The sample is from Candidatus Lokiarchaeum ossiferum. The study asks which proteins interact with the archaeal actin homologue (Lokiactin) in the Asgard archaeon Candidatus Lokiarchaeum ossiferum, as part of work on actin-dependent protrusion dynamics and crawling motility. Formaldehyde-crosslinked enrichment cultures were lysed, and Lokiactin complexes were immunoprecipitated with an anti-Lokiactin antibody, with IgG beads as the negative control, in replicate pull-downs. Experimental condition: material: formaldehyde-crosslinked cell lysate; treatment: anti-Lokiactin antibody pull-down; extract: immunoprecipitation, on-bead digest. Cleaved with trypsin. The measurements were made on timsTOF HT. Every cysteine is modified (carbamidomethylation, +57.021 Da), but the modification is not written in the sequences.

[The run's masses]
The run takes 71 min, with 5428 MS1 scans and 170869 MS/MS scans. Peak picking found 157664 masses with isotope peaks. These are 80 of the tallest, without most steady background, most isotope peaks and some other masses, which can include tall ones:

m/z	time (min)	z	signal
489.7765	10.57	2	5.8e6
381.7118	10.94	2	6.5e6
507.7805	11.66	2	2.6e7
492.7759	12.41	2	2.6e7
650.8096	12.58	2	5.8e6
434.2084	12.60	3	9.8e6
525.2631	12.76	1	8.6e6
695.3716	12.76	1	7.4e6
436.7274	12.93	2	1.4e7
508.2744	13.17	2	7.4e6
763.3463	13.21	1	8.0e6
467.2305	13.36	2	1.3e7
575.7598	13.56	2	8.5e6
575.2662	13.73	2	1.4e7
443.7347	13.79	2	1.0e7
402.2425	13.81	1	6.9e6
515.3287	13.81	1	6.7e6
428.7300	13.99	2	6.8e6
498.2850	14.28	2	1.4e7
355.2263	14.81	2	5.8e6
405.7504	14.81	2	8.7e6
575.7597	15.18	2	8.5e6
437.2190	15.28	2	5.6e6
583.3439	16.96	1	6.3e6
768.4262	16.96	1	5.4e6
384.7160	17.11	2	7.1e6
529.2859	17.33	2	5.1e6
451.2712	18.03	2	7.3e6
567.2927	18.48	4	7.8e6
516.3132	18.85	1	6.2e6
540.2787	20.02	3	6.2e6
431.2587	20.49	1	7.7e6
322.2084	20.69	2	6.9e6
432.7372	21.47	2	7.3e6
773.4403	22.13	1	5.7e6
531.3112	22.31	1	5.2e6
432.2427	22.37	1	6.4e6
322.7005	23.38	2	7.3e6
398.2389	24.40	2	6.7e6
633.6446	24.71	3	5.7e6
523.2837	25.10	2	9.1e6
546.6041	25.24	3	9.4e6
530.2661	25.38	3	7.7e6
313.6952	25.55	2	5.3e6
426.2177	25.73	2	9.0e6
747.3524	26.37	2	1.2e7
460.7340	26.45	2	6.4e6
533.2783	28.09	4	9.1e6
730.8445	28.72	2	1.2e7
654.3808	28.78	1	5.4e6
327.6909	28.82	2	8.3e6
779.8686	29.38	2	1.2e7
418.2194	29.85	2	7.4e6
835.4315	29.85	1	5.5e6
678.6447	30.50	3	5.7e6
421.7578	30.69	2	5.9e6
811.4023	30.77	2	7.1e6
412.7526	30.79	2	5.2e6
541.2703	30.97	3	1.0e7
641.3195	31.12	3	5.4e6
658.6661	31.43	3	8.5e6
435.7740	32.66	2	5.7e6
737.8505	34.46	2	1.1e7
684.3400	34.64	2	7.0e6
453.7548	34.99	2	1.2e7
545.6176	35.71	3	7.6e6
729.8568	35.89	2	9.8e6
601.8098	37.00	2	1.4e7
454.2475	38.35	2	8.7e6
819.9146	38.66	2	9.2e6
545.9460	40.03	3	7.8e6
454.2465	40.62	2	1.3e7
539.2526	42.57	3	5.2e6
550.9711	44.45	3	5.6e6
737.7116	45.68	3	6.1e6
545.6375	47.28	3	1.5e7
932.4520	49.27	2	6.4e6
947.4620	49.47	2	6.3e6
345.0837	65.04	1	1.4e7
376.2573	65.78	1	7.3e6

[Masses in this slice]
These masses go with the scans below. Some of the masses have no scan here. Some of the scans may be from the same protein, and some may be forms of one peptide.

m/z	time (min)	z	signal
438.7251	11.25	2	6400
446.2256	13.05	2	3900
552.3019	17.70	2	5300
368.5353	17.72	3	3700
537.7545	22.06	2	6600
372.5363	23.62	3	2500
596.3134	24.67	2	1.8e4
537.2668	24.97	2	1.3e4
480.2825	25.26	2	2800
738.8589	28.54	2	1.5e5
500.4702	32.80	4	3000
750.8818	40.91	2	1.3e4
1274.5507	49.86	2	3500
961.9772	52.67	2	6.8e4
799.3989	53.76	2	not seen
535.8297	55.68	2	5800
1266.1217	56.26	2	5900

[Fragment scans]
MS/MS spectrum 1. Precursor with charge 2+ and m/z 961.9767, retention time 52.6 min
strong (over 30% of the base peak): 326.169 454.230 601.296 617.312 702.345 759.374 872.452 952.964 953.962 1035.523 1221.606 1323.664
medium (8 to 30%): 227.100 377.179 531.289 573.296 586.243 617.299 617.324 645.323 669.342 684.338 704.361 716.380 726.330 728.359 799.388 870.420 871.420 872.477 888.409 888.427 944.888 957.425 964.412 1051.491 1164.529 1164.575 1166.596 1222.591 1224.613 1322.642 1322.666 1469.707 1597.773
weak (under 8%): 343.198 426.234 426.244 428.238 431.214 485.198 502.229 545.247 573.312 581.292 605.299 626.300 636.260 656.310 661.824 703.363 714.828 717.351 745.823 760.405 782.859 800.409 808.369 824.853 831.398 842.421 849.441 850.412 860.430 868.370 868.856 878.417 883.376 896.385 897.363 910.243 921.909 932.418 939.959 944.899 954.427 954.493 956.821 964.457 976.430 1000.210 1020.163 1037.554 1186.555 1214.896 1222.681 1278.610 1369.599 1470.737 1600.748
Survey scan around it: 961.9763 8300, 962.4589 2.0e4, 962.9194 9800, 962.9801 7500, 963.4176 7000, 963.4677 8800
Candidates:
1) PEVQFTWYINNEQVR | 99%
Interpreted peaks: y(4) 531.289 | y(5) 645.323 | y(6) 759.374 | y(7) 872.452 | y(8) 1035.523 | y(9) 1221.606 | y(10) 1322.642 | y(10)(2+) 661.824 | y(11) 1469.707 | y(12) 1597.773 | y(12)(2+) 799.388 | b(2) 227.100 | b(3) 326.169 | b(4) 454.230 | b(5) 601.296 | b(6) 702.345 | b(7) 888.427 | b(8) 1051.491 | b(9) 1164.575 | b(10) 1278.610 | b(6)-H2O 684.338 | b(7)-H2O 870.420 | a(4) 426.234 | a(7) 860.430 | prec-H2O(2+) 952.964 | internal QFT 377.179

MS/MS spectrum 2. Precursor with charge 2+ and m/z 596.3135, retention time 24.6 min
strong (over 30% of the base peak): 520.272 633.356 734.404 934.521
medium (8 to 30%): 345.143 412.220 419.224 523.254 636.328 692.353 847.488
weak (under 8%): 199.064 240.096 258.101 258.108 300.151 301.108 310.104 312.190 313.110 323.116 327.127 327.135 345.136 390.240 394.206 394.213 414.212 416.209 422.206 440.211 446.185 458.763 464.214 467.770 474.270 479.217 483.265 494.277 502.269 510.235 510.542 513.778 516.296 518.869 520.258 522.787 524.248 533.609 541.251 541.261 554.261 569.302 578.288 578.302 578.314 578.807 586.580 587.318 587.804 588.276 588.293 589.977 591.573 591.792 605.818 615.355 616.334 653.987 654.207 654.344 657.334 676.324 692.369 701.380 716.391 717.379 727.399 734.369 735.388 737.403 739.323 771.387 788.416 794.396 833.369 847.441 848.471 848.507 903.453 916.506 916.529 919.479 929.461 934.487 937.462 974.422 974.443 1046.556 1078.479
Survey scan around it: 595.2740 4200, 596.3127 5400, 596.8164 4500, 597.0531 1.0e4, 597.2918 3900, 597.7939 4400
Candidates:
1) EQSITITGQSK | 99%
Interpreted peaks: y(4) 419.224 | y(5) 520.272 | y(6) 633.356 | y(7) 734.404 | y(8) 847.488 | y(9) 934.521 | b(2) 258.108 | b(3) 345.143 | y(6)-NH3 616.334 | y(7)-H2O 716.391 | y(7)-NH3 717.379 | y(9)-H2O 916.506 | y(9)-H2O(2+) 458.763 | y(10)-H2O(2+) 522.787 | b(2)-H2O 240.096 | b(3)-H2O 327.127 | b(4)-H2O 440.211 | b(5)-H2O 541.261 | b(6)-H2O 654.344 | prec-NH3(2+) 587.804

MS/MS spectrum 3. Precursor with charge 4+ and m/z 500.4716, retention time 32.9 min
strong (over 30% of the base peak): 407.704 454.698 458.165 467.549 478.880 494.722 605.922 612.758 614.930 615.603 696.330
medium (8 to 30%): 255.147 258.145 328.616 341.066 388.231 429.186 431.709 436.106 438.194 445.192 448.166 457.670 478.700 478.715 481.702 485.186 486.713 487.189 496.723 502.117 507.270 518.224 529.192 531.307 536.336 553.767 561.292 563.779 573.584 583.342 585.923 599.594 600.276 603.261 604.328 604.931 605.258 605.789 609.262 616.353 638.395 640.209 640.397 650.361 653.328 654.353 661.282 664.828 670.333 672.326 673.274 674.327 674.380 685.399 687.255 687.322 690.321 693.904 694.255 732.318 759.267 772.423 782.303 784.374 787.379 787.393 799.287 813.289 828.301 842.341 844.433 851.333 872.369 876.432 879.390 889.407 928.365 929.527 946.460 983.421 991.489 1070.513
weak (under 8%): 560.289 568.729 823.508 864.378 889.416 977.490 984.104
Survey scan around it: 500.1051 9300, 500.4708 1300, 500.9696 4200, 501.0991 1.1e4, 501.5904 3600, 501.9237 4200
Candidates: unassigned

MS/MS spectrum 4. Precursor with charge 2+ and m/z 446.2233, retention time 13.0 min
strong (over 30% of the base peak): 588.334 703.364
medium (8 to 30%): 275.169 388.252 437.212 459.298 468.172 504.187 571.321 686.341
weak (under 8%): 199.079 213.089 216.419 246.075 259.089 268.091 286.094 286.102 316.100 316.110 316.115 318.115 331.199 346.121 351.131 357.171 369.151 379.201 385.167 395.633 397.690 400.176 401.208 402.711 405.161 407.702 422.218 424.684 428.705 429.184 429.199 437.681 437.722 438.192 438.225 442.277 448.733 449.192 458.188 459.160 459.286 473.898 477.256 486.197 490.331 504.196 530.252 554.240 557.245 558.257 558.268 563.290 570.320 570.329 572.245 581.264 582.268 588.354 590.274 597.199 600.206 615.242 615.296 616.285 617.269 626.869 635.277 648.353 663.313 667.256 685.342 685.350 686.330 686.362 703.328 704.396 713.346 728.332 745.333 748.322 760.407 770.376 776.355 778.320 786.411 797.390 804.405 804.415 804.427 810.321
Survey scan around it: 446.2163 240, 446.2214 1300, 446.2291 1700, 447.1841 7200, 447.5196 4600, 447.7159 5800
Candidates:
1) STDEAIQK | 99%
Interpreted peaks: y(2) 275.169 | y(3) 388.252 | y(4) 459.298 | y(5) 588.334 | y(6) 703.364 | y(7) 804.405 | y(7)(2+) 402.711 | b(5) 504.196 | b(6) 617.269 | b(7) 745.333 | y(5)-H2O 570.329 | y(6)-H2O 685.350 | y(6)-NH3 686.330 | y(7)-H2O 786.411 | b(3)-H2O 286.102 | prec-H2O(2+) 437.212 | internal DEA 316.115 | internal TDE 346.121 | internal DEAI 429.199

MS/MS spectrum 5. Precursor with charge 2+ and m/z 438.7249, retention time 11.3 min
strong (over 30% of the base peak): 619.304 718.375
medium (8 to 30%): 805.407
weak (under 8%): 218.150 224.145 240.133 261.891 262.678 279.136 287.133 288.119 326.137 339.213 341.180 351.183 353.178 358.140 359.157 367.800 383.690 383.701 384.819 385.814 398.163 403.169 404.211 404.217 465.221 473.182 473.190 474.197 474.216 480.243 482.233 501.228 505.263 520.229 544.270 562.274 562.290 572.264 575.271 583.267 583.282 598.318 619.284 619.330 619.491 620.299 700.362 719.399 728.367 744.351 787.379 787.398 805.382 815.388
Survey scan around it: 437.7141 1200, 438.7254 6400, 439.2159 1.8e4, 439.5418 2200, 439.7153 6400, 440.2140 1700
Candidates:
1) ASVGGTGEAK | 99%
Interpreted peaks: y(2) 218.150 | y(4) 404.217 | y(5) 505.263 | y(6) 562.290 | y(7) 619.304 | y(8) 718.375 | y(9) 805.407 | y(6)-H2O 544.270 | y(8)-H2O 700.362 | y(9)-H2O 787.398 | b(3)-H2O 240.133 | internal TGE 288.119 | internal TGEA 359.157

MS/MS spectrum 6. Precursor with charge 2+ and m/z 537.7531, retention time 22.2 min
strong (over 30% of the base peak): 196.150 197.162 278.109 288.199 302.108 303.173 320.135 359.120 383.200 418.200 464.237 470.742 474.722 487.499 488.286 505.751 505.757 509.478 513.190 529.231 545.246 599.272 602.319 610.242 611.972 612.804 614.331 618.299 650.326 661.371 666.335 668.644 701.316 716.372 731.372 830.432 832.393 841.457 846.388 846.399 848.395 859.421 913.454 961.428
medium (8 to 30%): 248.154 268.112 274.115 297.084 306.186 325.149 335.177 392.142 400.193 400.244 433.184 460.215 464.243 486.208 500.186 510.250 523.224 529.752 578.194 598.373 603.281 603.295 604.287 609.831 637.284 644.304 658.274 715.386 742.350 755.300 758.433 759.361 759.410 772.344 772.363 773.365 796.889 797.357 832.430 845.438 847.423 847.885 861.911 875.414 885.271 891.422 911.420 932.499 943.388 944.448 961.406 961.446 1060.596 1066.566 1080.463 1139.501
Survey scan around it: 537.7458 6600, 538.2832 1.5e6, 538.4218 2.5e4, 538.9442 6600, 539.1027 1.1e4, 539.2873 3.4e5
Candidates:
1) LDDENAEIR | 90%
Interpreted peaks: y(2) 288.199 | y(4) 488.286 | y(5) 602.319 | y(6) 731.372 | y(7) 846.399 | y(8) 961.428 | b(6) 658.274

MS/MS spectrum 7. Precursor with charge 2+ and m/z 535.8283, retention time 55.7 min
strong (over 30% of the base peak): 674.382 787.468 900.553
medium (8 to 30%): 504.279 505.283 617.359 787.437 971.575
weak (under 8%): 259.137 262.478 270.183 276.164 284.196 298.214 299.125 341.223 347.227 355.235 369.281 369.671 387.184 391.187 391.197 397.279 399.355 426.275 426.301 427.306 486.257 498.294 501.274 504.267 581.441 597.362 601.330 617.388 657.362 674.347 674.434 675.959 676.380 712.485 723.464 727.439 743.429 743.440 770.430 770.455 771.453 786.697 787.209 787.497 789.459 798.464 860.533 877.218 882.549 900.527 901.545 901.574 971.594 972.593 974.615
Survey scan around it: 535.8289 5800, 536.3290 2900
Candidates:
1) VLALGLIEDK | 85%
2) VALLGLIEDK | 10%
These differ by one swap of neighbours.
Interpreted peaks (first sequence): y(3) 391.187 | y(4) 504.267 | y(5) 617.359 | y(6) 674.382 | y(7) 787.468 | y(9) 971.575 | b(3) 284.196 | b(4) 397.279 | y(4)-H2O 486.257 | y(6)-NH3 657.362 | y(7)-NH3 770.430 | internal LAL 298.214 | internal LALG 355.235

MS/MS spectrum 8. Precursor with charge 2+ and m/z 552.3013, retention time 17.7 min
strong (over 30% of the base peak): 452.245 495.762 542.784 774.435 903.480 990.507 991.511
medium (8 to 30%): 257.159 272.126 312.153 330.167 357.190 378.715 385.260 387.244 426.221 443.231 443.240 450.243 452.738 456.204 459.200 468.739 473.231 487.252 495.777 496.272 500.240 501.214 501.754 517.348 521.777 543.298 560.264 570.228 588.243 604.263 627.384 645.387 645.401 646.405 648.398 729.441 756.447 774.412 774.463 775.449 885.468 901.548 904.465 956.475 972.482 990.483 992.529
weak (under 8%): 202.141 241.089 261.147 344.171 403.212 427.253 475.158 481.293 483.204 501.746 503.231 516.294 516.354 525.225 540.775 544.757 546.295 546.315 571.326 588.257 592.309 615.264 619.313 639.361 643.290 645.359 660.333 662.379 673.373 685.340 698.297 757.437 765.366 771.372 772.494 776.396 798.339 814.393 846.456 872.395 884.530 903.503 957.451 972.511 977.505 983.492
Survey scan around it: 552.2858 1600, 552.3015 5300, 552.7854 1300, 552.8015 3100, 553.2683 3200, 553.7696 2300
Candidates:
1) LSEEEIQKK | 99%
Interpreted peaks: y(4) 516.354 | y(5) 645.387 | y(6) 774.435 | y(7) 903.480 | y(7)(2+) 452.245 | y(8) 990.507 | y(8)(2+) 495.762 | b(3) 330.167 | b(4) 459.200 | b(5) 588.257 | y(3)-H2O 385.260 | y(5)-H2O 627.384 | y(6)-H2O(2+) 378.715 | y(7)-H2O 885.468 | y(7)-H2O(2+) 443.240 | y(8)-H2O 972.511 | y(8)-NH3(2+) 487.252 | b(3)-H2O 312.153 | prec-H2O(2+) 543.298 | internal EEIQ 500.240

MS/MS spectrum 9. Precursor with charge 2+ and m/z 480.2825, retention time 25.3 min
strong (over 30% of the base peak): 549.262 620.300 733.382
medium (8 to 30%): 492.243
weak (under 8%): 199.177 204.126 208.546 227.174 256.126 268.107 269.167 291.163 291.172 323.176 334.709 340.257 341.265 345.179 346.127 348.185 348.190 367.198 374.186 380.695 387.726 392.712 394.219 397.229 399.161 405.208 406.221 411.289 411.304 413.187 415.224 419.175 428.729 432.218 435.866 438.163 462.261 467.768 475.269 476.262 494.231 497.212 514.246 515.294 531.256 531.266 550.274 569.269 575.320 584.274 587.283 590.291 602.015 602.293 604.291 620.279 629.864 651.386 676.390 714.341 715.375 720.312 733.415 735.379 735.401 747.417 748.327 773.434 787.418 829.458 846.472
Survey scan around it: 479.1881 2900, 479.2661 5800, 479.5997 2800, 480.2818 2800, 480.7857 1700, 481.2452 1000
Candidates:
1) LIIAGSGGSGK | 99%
Interpreted peaks: y(3) 291.163 | y(4) 348.190 | y(5) 405.208 | y(6) 492.243 | y(7) 549.262 | y(8) 620.300 | y(9) 733.382 | y(9)(2+) 367.198 | y(10) 846.472 | b(2) 227.174 | b(3) 340.257 | b(4) 411.289 | y(7)-H2O 531.256 | y(8)-H2O 602.293 | y(9)-H2O 715.375 | y(10)-NH3(2+) 415.224 | b(8)-H2O 651.386 | a(2) 199.177

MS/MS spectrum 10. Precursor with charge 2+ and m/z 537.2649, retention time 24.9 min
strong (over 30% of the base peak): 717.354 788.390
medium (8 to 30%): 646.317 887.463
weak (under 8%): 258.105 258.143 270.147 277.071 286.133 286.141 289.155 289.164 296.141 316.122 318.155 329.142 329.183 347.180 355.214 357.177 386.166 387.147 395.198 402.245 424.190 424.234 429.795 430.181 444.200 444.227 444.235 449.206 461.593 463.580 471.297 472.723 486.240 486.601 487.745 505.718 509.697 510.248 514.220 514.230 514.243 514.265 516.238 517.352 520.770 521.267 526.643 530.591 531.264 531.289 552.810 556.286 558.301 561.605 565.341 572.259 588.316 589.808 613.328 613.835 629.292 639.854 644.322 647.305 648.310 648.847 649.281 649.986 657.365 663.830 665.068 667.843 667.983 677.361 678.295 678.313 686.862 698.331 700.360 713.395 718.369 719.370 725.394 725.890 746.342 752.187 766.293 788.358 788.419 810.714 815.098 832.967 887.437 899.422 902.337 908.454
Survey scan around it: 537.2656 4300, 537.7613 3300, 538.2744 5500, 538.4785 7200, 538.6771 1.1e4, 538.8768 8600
Candidates:
1) DAVAADELNR | 99%
Interpreted peaks: y(2) 289.164 | y(3) 402.245 | y(4) 531.289 | y(5) 646.317 | y(6) 717.354 | y(7) 788.390 | y(8) 887.463 | y(8)(2+) 444.235 | b(3) 286.141 | b(4) 357.177 | b(9) 899.422 | y(4)-NH3 514.265 | y(5)-NH3 629.292 | a(3) 258.143 | a(4) 329.183

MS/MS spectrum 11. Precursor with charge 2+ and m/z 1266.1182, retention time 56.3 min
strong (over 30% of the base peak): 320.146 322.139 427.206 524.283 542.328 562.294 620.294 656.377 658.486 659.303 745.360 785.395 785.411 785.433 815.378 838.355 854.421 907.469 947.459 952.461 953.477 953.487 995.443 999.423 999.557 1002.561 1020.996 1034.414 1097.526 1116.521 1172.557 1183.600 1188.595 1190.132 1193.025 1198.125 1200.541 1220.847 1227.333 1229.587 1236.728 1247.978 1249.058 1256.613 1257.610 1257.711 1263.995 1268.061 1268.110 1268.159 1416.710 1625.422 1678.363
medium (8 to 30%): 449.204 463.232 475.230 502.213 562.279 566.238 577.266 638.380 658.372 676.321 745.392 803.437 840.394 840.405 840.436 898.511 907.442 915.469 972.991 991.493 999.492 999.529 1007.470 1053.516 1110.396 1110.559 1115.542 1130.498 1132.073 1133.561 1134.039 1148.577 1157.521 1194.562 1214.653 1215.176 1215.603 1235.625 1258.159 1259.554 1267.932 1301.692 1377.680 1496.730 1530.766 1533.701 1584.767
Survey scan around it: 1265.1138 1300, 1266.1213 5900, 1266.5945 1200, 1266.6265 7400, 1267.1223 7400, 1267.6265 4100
Candidates:
1) VYDALNYLYNSSETIENPNLAK | 99%
Interpreted peaks: y(5) 542.328 | y(6) 656.377 | y(7) 785.411 | y(8) 898.511 | y(9) 999.557 | y(11) 1215.603 | y(13) 1416.710 | b(4) 449.204 | b(5) 562.294 | b(6) 676.321 | b(8) 952.461 | b(9) 1115.542 | b(10) 1229.587 | y(10)-H2O 1110.559 | b(6)-NH3 659.303 | b(9)-H2O 1097.526 | prec-NH3(2+) 1257.610

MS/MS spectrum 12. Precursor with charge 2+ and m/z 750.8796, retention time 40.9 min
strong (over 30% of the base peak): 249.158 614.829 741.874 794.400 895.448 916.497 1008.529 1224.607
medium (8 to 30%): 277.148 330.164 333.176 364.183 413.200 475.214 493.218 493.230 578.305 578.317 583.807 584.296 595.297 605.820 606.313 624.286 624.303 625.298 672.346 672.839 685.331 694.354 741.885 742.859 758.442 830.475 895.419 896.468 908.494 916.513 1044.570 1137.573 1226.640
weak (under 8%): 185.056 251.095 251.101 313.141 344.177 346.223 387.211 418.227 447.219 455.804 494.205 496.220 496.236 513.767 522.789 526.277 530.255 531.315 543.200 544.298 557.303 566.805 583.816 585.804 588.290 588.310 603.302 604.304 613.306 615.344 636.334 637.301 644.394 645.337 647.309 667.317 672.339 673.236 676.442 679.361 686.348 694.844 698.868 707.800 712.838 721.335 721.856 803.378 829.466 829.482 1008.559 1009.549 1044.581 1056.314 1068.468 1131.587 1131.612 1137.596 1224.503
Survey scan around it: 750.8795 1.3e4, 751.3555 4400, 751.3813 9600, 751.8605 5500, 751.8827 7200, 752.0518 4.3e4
Candidates:
1) LYSELTGIQYGEK | 99%
Interpreted peaks: y(3) 333.176 | y(4) 496.236 | y(5) 624.303 | y(7) 794.400 | y(8) 895.448 | y(9) 1008.529 | y(10) 1137.573 | y(11) 1224.607 | b(3) 364.183 | b(4) 493.230 | b(5) 606.313 | y(11)-NH3(2+) 604.304 | y(12)-H2O(2+) 685.331 | b(4)-H2O 475.214 | b(5)-H2O 588.310 | a(2) 249.158 | a(5) 578.317 | prec-H2O(2+) 741.874 | internal YS 251.101 | internal SEL 330.164

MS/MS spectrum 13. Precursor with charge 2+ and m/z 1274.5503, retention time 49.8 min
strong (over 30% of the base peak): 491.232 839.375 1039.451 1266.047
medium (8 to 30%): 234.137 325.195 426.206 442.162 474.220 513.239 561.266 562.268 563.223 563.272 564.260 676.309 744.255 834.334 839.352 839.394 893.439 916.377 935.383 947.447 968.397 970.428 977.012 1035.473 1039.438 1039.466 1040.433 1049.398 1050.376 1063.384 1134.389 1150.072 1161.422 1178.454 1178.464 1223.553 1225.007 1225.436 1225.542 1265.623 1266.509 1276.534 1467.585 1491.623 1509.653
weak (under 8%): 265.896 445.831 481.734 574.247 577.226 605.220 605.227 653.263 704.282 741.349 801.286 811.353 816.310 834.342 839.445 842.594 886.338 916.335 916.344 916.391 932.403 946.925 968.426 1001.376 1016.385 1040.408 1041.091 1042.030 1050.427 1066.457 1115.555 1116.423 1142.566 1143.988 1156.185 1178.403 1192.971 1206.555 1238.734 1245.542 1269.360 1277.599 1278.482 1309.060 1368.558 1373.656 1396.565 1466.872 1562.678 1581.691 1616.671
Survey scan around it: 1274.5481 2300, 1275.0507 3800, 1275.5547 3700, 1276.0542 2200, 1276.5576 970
Candidates: no reliable match

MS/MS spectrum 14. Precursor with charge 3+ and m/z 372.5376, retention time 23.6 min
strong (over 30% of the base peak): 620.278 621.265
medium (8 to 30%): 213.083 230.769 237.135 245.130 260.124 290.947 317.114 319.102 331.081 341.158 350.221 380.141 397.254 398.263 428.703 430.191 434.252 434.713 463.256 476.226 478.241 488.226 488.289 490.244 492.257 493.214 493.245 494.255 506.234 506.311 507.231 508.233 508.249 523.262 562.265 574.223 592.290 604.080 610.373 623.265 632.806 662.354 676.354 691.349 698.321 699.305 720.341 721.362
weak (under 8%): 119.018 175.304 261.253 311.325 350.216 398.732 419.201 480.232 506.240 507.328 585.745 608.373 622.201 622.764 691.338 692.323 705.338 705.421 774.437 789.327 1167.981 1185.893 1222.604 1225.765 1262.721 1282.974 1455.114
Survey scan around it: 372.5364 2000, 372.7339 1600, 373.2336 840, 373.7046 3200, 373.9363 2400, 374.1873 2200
Candidates:
1) DRFSNVHLK | 95%
Interpreted peaks: y(3) 397.254 | y(5) 610.373 | b(3) 419.201 | b(4) 506.234 | b(5) 620.278 | b(7)(2+) 428.703 | b(4)-H2O 488.226 | a(4) 478.241

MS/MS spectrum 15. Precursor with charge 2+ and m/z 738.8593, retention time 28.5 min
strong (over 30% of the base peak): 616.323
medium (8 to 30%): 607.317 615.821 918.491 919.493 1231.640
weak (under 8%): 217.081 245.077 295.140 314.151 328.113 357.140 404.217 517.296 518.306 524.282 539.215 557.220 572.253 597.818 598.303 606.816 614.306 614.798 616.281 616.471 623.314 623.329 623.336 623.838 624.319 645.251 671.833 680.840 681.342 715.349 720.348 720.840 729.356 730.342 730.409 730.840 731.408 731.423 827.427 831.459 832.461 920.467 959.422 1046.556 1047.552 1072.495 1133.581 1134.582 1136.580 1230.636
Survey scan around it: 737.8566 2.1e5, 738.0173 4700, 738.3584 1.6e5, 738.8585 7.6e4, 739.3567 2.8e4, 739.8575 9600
Candidates:
1) DDLSQSTNVLGEAK | 40%
Interpreted peaks: y(4) 404.217 | y(5) 517.296 | y(7) 730.409 | y(8) 831.459 | y(9) 918.491 | y(10) 1046.556 | y(11) 1133.581 | y(12)(2+) 623.838 | y(13)(2+) 681.342 | prec-NH3(2+) 730.342 | prec-NH3(2+) isotope 730.840 | y(8) isotope 832.461

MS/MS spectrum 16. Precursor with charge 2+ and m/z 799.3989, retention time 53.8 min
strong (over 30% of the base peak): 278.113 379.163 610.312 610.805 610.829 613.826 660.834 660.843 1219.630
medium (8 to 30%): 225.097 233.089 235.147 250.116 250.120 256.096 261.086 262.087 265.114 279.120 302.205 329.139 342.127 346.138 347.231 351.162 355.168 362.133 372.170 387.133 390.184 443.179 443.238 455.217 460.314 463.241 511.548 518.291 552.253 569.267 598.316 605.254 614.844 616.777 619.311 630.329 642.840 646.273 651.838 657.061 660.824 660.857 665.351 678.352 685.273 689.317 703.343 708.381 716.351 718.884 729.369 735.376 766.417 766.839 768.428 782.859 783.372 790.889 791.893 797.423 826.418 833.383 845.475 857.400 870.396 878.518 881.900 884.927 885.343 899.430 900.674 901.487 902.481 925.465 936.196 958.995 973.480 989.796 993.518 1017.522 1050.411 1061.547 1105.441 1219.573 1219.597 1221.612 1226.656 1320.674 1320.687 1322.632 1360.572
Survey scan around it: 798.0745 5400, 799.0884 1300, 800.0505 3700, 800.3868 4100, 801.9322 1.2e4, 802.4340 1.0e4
Candidates:
1) NYTPEDISSMILSK | 99%
Interpreted peaks: y(3) 347.231 | y(4) 460.314 | y(8) 878.518 | y(9) 993.518 | y(11) 1219.630 | y(11)(2+) 610.312 | y(12) 1320.674 | y(12)(2+) 660.843 | b(2) 278.113 | b(3) 379.163 | b(5) 605.254 | b(7) 833.383 | y(12)-H2O(2+) 651.838 | b(2)-NH3 261.086 | b(3)-NH3 362.133 | a(2) 250.120 | a(3) 351.162 | prec-NH3(2+) 790.889 | internal TPED 443.179 | internal PEDI 455.217

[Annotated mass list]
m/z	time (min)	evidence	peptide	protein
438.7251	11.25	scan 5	ASVGGTGEAK	Branched-chain-amino-acid transaminase (A0ABY6HQJ4)
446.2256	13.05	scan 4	STDEAIQK	Branched-chain-amino-acid transaminase (A0ABY6HQJ4)
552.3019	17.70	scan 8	LSEEEIQKK	dnaK
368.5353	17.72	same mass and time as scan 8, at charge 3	LSEEEIQKK	dnaK
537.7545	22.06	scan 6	LDDENAEIR	CN hydrolase domain-containing protein (A0ABY6HT45)
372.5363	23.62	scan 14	DRFSNVHLK	Uncharacterized protein (A0ABY6HSK3)
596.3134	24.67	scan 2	EQSITITGQSK	dnaK
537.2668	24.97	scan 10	DAVAADELNR	dnaK
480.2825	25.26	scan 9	LIIAGSGGSGK	GTP-binding protein (A0ABY6HRF0)
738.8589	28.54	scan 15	DDLSQSTNVLGEAK (only a guess)	-
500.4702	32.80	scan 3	unknown	-
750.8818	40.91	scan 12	LYSELTGIQYGEK	Branched-chain-amino-acid transaminase (A0ABY6HQJ4)
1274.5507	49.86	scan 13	unknown	-
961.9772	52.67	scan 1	PEVQFTWYINNEQVR	-
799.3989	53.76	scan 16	NYTPEDISSMILSK	dnaK
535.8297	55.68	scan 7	VLALGLIEDK	CN hydrolase domain-containing protein (A0ABY6HT45)
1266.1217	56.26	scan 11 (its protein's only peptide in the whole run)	VYDALNYLYNSSETIENPNLAK	Serine/threonine-protein kinase PknD (A0ABY6HN43) (rests on one peptide)

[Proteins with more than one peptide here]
- Scans 2, 8, 10 and 16: 4 peptides of Chaperone protein DnaK (dnaK, A0ABY6HR90). These scans cover residues 97-110, 482-501 and 560-569 of its 658 residues.
- Scans 4, 5 and 12: 3 peptides of Branched-chain-amino-acid transaminase (NEF87_001447, A0ABY6HQJ4). These scans cover residues 186-195, 206-213 and 332-344 of its 356 residues.
- Scans 6 and 7: 2 peptides of CN hydrolase domain-containing protein (NEF87_002976, A0ABY6HT45). These scans cover residues 119-128 and 265-273 of its 907 residues.